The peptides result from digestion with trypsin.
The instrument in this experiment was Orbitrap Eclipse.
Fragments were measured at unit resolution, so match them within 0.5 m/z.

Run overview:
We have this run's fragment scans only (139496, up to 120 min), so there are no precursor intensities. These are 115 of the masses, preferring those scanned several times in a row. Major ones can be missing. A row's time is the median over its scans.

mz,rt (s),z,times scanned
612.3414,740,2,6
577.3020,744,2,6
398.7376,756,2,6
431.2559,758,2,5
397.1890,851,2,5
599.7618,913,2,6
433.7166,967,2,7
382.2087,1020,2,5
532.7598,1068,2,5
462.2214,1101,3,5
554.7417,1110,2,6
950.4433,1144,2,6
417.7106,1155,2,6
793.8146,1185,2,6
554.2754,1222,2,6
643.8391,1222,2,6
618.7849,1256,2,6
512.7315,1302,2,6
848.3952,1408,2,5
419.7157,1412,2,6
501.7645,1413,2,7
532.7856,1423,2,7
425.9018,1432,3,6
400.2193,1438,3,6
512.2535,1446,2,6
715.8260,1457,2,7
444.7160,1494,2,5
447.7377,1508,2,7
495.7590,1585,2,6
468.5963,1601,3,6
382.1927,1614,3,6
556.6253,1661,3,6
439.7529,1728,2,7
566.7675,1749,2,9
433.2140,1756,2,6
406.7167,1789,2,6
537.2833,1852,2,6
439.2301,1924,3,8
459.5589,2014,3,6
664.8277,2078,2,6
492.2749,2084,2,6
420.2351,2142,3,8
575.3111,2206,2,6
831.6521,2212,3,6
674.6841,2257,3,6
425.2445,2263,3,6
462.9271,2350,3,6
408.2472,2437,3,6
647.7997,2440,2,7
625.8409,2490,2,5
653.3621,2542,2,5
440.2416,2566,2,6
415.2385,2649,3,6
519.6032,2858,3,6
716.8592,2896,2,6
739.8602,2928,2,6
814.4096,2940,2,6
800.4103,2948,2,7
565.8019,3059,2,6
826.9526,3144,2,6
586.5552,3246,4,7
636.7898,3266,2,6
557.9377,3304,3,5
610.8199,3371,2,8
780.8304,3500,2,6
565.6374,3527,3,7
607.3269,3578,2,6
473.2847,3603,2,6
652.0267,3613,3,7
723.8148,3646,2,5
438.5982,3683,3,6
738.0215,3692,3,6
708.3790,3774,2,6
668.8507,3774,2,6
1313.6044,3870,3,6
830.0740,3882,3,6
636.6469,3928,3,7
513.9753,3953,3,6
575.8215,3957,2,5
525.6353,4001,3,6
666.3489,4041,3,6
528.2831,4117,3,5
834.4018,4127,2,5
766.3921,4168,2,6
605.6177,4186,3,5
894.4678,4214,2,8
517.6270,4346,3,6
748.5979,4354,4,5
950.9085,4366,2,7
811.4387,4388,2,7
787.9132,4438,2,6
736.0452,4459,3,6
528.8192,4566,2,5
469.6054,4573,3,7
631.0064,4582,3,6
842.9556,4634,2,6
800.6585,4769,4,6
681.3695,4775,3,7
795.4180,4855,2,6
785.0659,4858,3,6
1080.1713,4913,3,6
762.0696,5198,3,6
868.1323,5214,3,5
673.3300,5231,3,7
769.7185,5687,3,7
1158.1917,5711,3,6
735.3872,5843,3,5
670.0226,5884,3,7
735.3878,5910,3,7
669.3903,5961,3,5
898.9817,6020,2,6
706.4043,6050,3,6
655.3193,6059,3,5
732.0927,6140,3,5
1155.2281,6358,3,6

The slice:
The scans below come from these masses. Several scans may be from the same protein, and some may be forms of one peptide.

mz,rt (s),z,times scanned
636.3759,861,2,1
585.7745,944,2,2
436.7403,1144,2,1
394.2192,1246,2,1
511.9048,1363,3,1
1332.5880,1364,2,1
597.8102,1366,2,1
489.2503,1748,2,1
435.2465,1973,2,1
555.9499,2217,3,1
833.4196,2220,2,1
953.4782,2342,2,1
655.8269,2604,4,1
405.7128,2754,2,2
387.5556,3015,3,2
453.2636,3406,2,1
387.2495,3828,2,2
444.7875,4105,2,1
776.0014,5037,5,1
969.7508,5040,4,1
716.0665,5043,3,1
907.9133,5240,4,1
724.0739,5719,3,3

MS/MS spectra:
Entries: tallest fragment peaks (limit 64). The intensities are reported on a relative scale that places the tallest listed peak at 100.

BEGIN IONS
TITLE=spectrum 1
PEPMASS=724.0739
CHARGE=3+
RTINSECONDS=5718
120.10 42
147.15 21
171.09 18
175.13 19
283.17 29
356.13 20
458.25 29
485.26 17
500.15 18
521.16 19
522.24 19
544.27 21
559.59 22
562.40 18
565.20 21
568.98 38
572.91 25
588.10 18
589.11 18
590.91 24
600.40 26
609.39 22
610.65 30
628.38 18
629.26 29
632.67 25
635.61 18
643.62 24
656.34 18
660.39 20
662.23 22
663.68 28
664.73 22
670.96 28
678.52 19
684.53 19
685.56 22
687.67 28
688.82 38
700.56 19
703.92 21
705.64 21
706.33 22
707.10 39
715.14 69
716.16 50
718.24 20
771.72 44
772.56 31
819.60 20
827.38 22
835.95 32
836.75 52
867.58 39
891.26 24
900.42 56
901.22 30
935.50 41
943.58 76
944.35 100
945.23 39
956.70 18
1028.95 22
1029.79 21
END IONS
Interpretation: LIGGWEDNPFKGDLKIVLR
Certainty: confident
Matched peaks:
ion	m/z
y1	175.13
y5	628.38
y11^2	643.62
y12^2	700.56
y16^2	944.35
y18^2	1028.95
b6	656.34
b10^2	565.20
b11^2	629.26
b13^2	715.14
b14^2	771.72
b15^2	835.95
prec-18^3	718.24
immonium F	120.10

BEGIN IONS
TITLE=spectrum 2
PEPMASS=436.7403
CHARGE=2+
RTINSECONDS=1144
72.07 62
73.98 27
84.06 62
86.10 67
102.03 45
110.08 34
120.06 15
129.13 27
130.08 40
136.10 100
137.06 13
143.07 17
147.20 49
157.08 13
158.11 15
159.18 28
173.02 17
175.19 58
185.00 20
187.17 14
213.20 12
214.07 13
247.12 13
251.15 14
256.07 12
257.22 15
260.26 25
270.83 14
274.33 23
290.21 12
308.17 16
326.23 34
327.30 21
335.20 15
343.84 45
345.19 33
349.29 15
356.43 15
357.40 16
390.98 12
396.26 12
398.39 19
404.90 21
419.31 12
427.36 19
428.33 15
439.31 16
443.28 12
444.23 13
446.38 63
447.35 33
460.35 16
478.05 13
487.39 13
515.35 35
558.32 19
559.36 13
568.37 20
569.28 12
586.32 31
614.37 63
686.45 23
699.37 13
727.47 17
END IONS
Interpretation: unidentified

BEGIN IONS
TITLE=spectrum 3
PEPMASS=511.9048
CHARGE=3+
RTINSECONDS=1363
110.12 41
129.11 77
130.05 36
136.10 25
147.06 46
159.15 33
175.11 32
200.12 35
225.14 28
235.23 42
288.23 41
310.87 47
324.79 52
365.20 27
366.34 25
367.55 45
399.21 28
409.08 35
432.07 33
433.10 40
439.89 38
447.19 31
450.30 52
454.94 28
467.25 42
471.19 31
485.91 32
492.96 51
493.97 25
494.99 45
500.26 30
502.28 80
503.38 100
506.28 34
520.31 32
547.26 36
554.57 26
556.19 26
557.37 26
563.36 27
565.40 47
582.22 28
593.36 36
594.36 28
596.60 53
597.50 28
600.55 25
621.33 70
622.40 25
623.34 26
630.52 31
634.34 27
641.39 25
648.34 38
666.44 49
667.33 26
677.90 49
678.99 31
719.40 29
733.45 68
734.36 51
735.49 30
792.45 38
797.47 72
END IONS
Interpretation: HPESNTAGM[+15.9949]DIFAK
Certainty: probable
Matched peaks:
ion	m/z
y1	147.06
y3	365.20
y5	593.36
y7	797.47
y7^2	399.21
b2	235.23
b5	565.40
b6	666.44
b9^2	471.19
y12-18^2	641.39
b7-18	719.40
prec-18^3	506.28
immonium H	110.12
b6+i	667.33

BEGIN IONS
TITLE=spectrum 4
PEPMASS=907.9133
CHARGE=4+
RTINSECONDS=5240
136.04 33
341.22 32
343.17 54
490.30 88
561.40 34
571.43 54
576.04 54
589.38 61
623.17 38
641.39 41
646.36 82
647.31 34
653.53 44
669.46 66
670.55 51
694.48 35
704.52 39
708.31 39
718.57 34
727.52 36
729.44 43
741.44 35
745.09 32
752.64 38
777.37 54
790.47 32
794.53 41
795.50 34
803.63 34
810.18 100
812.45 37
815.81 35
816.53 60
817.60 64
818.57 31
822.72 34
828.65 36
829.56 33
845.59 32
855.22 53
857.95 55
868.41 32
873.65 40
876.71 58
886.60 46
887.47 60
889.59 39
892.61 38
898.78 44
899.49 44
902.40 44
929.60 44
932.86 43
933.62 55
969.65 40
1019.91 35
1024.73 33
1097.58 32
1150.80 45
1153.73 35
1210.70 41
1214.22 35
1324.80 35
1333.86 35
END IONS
Interpretation: FLNEHPGGEEVLLEQ[+0.9840]AGVDASESFEDVGHSSDAR
Certainty: possible
Other contenders: FLN[+0.9840]EHPGGEEVLLEQAGVDASESFEDVGHSSDAR, unlikely
Localization is not certain.
Matched peaks for the first candidate:
ion	m/z
y7	729.44
y18^2	932.86
y23^2	1210.70
y25^2	1324.80
b5	641.39
b13^2 or y13^2	718.57
y21^2 or b21^2	1097.58

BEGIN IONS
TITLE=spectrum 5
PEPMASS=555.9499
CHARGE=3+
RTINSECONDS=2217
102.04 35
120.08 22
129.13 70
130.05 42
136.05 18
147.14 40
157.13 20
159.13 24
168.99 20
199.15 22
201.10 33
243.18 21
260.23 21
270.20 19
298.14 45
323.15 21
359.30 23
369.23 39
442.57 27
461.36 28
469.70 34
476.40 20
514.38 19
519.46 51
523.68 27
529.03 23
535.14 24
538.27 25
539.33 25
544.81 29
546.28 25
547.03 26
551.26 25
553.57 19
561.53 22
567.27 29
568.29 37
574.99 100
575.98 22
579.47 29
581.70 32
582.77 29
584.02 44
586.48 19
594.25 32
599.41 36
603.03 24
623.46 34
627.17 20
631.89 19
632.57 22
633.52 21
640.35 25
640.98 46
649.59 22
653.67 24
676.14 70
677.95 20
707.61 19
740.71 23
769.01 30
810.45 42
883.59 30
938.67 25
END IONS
Interpretation: EGEALEVKENSGYLK
Certainty: confident
Matched peaks:
ion	m/z
y1	147.14
y2	260.23
y5	567.27
y7	810.45
y8	938.67
y8^2	469.70
y9^2	519.46
y10^2	584.02
y11^2	640.35
y12^2	676.14
y13^2	740.71
y14^2	769.01
b11^2	594.25
y1-18	129.13
y2-17	243.18
b2-18	168.99
b3-18	298.14
b4-18	369.23
a1	102.04
a2	159.13
immonium Y	136.05

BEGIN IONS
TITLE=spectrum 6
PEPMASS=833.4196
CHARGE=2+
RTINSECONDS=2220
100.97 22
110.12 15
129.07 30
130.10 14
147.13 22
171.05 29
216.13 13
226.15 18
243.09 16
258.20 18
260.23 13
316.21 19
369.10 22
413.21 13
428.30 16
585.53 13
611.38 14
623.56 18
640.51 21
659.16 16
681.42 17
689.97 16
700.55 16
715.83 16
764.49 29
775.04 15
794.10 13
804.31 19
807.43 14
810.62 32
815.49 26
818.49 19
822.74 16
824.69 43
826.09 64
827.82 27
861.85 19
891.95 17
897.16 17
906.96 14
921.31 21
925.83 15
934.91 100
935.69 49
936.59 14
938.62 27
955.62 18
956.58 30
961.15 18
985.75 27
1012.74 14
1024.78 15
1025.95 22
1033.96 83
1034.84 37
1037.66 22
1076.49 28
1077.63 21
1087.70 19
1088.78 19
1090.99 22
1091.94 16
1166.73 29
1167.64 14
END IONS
The same neutral mass as scan 5, in a different charge state and at about the same time. Shared peaks include that scan's y1, y2, y7, y8 and y11^2.
Interpretation: EGEALEVKENSGYLK
Certainty: confident
Matched peaks:
ion	m/z
y1	147.13
y2	260.23
y6	681.42
y7	810.62
y8	938.62
y9	1037.66
y10	1166.73
y11^2	640.51
b3	316.21
b9	985.75
b4-18	369.10
b6-18	611.38
prec-18^2	824.69
y10+i	1167.64

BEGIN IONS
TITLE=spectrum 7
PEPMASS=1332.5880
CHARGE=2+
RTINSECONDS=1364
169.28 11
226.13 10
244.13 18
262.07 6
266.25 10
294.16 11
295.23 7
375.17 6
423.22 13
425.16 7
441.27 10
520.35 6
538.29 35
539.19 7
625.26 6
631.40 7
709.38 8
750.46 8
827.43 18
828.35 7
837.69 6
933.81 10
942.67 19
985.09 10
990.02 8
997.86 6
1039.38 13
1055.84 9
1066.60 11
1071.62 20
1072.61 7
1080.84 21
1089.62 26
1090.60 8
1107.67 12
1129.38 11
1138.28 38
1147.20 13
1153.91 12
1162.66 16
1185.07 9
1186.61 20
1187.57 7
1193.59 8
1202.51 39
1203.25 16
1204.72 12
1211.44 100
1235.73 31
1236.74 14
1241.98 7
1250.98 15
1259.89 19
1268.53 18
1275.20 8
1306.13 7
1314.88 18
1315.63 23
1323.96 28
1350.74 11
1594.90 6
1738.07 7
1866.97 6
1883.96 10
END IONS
Interpretation: ENPPVEDSSDEDDKRNQGNLYDK
Certainty: confident
Matched peaks:
ion	m/z
y2	262.07
y3	425.16
y4	538.29
y6	709.38
y7	837.69
y9	1107.67
y10	1235.73
y11	1350.74
y13	1594.90
y16	1883.96
y16^2	942.67
y20^2	1162.66
y21^2	1211.44
y22^2	1268.53
b2	244.13
y9-18	1089.62
y16-17	1866.97
b2-18	226.13
b21^2 or y21-18^2	1202.51
prec-18^2	1323.96
y4+i	539.19
y10+i	1236.74

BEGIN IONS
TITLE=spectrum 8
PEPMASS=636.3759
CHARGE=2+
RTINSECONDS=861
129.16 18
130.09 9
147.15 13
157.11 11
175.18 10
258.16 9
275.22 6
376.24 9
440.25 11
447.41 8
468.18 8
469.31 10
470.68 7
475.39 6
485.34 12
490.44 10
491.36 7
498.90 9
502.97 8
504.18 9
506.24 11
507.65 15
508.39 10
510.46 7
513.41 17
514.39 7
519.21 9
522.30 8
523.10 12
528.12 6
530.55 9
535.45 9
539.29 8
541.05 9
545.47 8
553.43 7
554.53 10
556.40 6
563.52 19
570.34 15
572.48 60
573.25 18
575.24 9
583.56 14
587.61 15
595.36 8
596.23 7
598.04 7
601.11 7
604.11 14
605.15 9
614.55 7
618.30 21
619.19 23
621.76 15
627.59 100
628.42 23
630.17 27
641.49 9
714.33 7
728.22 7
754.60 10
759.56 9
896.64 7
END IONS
Interpretation: RLQDKLAATQK
Certainty: confident
Matched peaks:
ion	m/z
y1	147.15
y2	275.22
y3	376.24
y4	447.41
y7	759.56
b4	513.41
b5	641.49
b6	754.60
b8	896.64
y2-17	258.16
y6-17	614.55
a4	485.34
a1 or y1-18	129.16
prec-18^2	627.59
b4+i	514.39

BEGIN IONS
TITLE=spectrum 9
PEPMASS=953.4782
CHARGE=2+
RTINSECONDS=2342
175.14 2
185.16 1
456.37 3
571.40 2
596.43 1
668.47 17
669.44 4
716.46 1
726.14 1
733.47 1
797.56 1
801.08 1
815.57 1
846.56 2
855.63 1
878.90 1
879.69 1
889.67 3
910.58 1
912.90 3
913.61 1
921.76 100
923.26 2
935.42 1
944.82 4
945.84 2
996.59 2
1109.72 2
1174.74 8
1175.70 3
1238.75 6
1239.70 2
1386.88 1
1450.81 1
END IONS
Interpretation: VLSRPN[+0.9840]AQELPSM[+15.9949]YQR
Certainty: probable
Matched peaks:
ion	m/z
y7	910.58
y10	1238.75
b4	456.37
b6	668.47
b9	996.59
b10	1109.72
prec-18^2	944.82
b6+i	669.44
y10+i	1239.70

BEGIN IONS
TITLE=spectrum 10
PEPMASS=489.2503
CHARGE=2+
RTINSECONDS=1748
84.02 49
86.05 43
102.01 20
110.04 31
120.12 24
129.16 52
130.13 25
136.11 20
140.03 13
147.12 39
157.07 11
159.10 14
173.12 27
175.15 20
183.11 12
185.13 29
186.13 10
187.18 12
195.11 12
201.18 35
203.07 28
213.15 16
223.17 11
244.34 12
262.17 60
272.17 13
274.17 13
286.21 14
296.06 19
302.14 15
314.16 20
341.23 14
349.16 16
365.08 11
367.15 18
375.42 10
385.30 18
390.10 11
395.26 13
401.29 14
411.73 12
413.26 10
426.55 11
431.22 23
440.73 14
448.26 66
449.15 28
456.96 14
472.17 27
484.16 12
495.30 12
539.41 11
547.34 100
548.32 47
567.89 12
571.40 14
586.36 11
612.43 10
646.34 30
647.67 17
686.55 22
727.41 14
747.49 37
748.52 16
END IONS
Interpretation: ETTVVWDK
Certainty: confident
Matched peaks:
ion	m/z
y1	147.12
y2	262.17
y3	448.26
y4	547.34
y4^2	274.17
y5	646.34
y6	747.49
b4	431.22
y1-18	129.16
b2-18	213.15
b3-18	314.16
b4-18	413.26
a1	102.01
a2	203.07
immonium W	159.10
y4+i	548.32
y6+i	748.52

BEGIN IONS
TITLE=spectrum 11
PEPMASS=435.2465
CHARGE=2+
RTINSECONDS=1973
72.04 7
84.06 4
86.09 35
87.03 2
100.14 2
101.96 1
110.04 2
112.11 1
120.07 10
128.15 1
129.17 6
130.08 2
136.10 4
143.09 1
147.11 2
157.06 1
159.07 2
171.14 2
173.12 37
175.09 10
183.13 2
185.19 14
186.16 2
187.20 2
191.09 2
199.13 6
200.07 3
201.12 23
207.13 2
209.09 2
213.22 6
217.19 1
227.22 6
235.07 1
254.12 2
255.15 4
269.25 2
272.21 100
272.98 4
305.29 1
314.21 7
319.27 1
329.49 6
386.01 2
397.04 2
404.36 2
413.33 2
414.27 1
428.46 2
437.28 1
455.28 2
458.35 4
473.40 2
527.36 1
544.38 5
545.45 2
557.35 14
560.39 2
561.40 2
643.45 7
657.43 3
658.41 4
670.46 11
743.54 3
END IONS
Interpretation: not identified

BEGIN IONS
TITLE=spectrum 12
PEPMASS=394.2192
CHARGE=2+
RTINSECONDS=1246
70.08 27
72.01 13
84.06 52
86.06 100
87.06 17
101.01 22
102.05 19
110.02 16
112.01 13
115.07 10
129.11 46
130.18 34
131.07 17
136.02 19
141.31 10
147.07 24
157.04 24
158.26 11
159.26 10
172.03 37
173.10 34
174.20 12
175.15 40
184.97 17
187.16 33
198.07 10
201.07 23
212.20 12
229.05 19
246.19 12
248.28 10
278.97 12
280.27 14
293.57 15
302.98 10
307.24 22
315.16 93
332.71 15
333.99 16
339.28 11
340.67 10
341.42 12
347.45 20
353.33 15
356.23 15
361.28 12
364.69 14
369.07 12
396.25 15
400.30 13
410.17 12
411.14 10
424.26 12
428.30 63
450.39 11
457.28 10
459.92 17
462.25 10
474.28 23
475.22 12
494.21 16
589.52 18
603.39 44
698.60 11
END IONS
Interpretation: AIENNVK
Certainty: possible
Other contenders: ALQQAEK, unlikely; AINDAGVK, unlikely
The fragments do not clearly separate these candidates.
Matched peaks for the first candidate:
ion	m/z
y1	147.07
y2	246.19
y4	474.28
y5	603.39
b2	184.97
b4	428.30
y1-18	129.11
b4-18	410.17
a2	157.04
immonium V	72.01
immonium L/I	86.06

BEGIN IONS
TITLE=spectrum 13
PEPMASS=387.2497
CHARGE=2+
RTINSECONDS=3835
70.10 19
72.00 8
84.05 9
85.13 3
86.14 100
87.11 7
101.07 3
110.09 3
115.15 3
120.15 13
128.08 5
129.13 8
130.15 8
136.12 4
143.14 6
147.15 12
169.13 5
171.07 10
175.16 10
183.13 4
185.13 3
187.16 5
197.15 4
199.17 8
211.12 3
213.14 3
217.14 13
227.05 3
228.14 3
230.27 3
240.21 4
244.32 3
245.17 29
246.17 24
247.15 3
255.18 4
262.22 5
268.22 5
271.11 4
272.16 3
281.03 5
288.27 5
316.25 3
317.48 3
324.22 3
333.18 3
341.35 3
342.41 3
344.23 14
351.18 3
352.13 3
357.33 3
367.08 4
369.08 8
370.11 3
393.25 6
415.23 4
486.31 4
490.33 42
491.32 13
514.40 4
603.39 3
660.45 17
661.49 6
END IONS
Interpretation: LGLPFVK
Certainty: probable
Matched peaks:
ion	m/z
y1	147.15
y2	246.17
y3	393.25
y4	490.33
y5	603.39
y6	660.45
b2	171.07
y1-18	129.13
y2-18	228.14
a2	143.14
immonium P	70.10
immonium V	72.00
immonium F	120.15
y4+i	491.32
y6+i	661.49

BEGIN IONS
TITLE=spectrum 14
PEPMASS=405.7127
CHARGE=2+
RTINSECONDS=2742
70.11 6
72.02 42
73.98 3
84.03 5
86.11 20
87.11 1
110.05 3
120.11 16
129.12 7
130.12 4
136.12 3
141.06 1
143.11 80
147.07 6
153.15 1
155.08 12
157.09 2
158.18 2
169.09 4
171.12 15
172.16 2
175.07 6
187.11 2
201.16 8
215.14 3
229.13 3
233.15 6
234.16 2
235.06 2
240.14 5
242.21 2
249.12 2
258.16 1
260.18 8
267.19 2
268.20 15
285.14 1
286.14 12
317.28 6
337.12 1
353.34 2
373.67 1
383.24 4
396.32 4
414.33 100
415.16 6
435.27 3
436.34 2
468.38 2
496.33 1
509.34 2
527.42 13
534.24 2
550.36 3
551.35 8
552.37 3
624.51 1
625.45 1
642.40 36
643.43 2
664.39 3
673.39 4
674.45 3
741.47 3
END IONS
Interpretation: unidentified

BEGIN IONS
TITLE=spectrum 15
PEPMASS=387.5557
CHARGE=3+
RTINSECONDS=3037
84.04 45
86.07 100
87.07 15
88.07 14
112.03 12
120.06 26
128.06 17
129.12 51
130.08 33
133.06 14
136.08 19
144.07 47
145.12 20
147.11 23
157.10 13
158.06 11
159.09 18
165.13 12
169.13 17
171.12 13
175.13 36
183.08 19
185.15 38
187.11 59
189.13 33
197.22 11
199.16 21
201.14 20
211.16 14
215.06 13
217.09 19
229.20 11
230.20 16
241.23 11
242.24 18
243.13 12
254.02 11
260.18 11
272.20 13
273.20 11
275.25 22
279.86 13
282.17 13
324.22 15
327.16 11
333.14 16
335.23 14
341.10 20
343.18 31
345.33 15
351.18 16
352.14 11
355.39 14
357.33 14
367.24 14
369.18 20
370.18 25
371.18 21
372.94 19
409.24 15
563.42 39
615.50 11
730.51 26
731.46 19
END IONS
Interpretation: KLMKPGEVMK
Certainty: possible
Matched peaks:
ion	m/z
y1	147.11
y3^2	189.13
y5	563.42
y5^2	282.17
b2	242.24
b3^2	187.11
y1-18	129.12
y2-18	260.18
immonium L/I	86.07

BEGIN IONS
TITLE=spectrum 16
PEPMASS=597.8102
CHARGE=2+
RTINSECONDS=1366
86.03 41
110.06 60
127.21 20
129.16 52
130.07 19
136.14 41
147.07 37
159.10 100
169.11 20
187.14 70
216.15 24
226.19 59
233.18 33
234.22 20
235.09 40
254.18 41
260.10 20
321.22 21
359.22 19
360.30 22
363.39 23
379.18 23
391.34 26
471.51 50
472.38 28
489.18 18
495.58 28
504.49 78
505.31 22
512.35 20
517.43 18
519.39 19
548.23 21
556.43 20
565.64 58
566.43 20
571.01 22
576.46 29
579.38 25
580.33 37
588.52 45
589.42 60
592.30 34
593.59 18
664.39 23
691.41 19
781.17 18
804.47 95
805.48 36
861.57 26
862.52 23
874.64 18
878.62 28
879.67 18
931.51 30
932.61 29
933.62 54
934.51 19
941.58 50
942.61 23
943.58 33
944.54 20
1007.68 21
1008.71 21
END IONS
Interpretation: EGGFIVRDSSK
Certainty: confident
Matched peaks:
ion	m/z
y1	147.07
y3	321.22
y5	592.30
y6	691.41
y7	804.47
y9	1008.71
b2	187.14
b4	391.34
b8	874.64
y1-18	129.16
b2-18	169.11
b3-18	226.19
a2	159.10
a3 or y2-18	216.15
prec-18^2	588.52
immonium L/I	86.03
y7+i	805.48

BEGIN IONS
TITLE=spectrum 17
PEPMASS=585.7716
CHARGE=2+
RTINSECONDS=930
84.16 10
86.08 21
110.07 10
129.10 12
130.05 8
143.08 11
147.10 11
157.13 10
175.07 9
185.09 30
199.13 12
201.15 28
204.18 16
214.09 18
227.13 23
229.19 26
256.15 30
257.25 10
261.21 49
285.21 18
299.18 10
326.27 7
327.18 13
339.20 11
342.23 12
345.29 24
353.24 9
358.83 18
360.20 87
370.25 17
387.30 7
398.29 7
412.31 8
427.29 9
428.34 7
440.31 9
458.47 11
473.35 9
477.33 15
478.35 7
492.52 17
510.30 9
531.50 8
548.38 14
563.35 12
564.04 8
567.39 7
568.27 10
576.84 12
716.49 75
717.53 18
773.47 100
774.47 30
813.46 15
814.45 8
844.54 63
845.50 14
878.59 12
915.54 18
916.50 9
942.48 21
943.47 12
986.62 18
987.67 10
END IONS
Interpretation: VEESYAM[+15.9949]PTK
Certainty: probable
Matched peaks:
ion	m/z
y1	147.10
y3	345.29
y5	563.35
y7	813.46
y8	942.48
b2	229.19
y1-18	129.10
y7-18^2	398.29
b4-18	427.29
a2	201.15
prec-18^2	576.84
y7+i	814.45
y8+i	943.47

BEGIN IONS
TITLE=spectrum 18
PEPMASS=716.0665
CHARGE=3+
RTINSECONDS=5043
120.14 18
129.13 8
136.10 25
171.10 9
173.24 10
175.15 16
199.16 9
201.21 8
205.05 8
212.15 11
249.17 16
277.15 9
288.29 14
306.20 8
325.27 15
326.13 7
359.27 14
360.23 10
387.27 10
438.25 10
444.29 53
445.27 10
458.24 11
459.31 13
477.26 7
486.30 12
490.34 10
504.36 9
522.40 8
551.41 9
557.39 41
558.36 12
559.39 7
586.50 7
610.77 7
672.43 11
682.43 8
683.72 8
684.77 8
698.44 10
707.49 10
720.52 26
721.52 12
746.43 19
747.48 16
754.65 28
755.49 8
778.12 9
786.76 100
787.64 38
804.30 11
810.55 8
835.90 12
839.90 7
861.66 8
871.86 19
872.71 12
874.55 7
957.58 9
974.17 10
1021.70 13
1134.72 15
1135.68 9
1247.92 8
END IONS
Interpretation: FGTVAVPNILLFQGAKPM[+15.9949]AR
Certainty: confident
Matched peaks:
ion	m/z
y1	175.15
y4	490.34
y7	746.43
y8	874.55
y9	1021.70
y10	1134.72
y11	1247.92
y14^2	786.76
y16^2	871.86
b2	205.05
b3	306.20
b4-18	387.27
b5-18	458.24
b6-18	557.39
b14-18^2	720.52
b3-18 or b6^2	288.29
immonium F	120.14
b6-18+i	558.36
y10+i	1135.68

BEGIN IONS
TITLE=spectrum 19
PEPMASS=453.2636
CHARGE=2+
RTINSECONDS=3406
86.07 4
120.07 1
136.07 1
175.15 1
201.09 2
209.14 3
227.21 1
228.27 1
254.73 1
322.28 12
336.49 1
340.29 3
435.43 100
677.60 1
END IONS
Interpretation: VQDKIFR
Certainty: possible
Matched peaks:
ion	m/z
y2	322.28
y3	435.43
immonium L/I	86.07

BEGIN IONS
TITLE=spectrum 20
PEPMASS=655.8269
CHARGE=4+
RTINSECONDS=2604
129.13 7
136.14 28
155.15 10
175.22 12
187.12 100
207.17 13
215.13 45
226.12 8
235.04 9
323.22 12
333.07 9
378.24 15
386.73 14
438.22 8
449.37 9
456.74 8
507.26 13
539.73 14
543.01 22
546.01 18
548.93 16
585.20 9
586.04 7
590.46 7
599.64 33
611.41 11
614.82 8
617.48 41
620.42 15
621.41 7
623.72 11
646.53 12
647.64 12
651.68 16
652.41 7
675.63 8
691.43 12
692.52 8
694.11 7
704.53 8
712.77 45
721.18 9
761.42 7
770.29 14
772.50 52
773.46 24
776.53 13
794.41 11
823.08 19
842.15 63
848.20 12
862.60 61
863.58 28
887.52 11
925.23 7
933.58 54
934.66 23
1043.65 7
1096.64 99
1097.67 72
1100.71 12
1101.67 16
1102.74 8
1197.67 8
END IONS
Interpretation: PGSAESSRPSAGLPPKDVDPEEIER
Certainty: probable
Matched peaks:
ion	m/z
y1	175.22
y5	675.63
y7	887.52
y9	1101.67
y12^2	712.77
y21^3	770.29
y23^3	823.08
y24^3	842.15
b2	155.15
b12^2	543.01
b13	1197.67
b13^2	599.64
b17^3	546.01
b13-18^2	590.46
b8^2 or y6^2	386.73
y6 or b8	772.50
prec-18^4	651.68

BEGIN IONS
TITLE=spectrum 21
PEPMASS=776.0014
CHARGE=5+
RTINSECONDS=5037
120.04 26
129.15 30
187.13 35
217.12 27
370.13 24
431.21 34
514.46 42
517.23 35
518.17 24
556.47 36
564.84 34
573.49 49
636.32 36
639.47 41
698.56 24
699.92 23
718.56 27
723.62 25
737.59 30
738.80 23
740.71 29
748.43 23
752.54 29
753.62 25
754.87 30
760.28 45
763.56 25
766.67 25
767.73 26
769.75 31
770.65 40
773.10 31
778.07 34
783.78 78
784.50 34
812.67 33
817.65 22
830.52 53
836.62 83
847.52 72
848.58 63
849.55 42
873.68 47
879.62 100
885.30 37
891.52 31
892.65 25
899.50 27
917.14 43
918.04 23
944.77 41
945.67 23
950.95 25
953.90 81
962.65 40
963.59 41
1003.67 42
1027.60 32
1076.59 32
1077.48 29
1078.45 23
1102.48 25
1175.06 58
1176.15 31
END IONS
Interpretation: DAIKPNLM[+15.9949]QTLEGTPVFVHAGPFANIAHGNSSVLADK
Certainty: probable
Matched peaks:
ion	m/z
y18^2	885.30
y19^2	953.90
y19^3	636.32
y21^2	1076.59
y23^2	1175.06
y23^3	783.78
y27^3	917.14
b2	187.13
b6	639.47
b7	752.54
b8	899.50
b10^2	564.84
y1-18	129.15
b9^2 or y10^2	514.46
y10 or b9	1027.60
immonium F	120.04

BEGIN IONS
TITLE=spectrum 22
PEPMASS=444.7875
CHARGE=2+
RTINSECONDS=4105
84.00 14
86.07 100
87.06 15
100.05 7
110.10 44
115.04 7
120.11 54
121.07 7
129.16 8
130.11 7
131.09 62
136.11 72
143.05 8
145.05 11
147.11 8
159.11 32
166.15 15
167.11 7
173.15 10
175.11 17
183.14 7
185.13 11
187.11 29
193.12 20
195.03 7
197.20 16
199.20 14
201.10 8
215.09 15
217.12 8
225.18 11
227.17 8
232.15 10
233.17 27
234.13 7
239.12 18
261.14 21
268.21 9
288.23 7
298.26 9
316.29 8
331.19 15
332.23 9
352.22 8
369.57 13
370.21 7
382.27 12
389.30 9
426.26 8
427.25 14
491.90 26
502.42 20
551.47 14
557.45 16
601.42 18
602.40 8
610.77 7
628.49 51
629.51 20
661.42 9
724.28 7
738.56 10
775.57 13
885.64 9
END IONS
Interpretation: LFAIIVGR
Certainty: probable
Matched peaks:
ion	m/z
y1	175.11
y2	232.15
y3	331.19
y5	557.45
y6	628.49
y7	775.57
b2	261.14
b3	332.23
y2-17	215.09
y4-18	426.26
a2	233.17
b4-18 or y4-17	427.25
immonium F	120.11
y6+i	629.51

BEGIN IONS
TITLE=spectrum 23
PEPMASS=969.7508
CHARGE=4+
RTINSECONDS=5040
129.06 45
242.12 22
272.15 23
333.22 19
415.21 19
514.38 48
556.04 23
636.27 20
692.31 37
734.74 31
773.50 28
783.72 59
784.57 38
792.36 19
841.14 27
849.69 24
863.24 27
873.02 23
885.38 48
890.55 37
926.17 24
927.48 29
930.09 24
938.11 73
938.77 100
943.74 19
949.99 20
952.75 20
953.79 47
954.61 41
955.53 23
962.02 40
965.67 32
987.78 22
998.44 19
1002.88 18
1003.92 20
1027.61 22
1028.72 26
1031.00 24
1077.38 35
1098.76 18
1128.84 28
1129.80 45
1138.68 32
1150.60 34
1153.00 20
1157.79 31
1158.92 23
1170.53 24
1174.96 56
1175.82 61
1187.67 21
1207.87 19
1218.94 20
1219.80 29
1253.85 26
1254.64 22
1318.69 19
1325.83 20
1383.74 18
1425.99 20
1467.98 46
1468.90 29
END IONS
The same neutral mass as scan 21, in a different charge state and at about the same time. Shared peaks include scan 21's y18^2, y19^2, y19^3, y23^2 and y23^3.
Interpretation: DAIKPNLM[+15.9949]QTLEGTPVFVHAGPFANIAHGNSSVLADK
Certainty: probable
Matched peaks:
ion	m/z
y3	333.22
y9	890.55
y11	1098.76
y13	1325.83
y17^2	849.69
y18^2	885.38
y19^2	953.79
y19^3	636.27
y20^2	1002.88
y23^2	1174.96
y23^3	783.72
y25^2	1253.85
y33^3	1150.60
b16^2	863.24
y1-18	129.06
a3	272.15
b9^2 or y10^2	514.38
y10 or b9	1027.61

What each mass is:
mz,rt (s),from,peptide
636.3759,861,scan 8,RLQDKLAATQK
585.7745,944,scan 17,VEESYAM[+15.9949]PTK
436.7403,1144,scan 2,unknown
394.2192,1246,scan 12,AIENNVK (only a guess)
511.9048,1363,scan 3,HPESNTAGM[+15.9949]DIFAK
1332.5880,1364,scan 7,ENPPVEDSSDEDDKRNQGNLYDK
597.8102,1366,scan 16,EGGFIVRDSSK
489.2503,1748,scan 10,ETTVVWDK
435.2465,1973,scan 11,unknown
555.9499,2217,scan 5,EGEALEVKENSGYLK
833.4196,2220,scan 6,EGEALEVKENSGYLK
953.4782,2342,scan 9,VLSRPN[+0.9840]AQELPSM[+15.9949]YQR
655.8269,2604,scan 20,PGSAESSRPSAGLPPKDVDPEEIER
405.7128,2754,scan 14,unknown
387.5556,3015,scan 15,KLMKPGEVMK (uncertain)
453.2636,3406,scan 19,VQDKIFR (uncertain)
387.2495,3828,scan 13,LGLPFVK
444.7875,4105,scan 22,LFAIIVGR
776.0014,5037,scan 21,DAIKPNLM[+15.9949]QTLEGTPVFVHAGPFANIAHGNSSVLADK
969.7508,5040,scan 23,DAIKPNLM[+15.9949]QTLEGTPVFVHAGPFANIAHGNSSVLADK
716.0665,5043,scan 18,FGTVAVPNILLFQGAKPM[+15.9949]AR
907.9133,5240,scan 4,FLNEHPGGEEVLLEQ[+0.9840]AGVDASESFEDVGHSSDAR (uncertain)
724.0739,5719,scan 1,LIGGWEDNPFKGDLKIVLR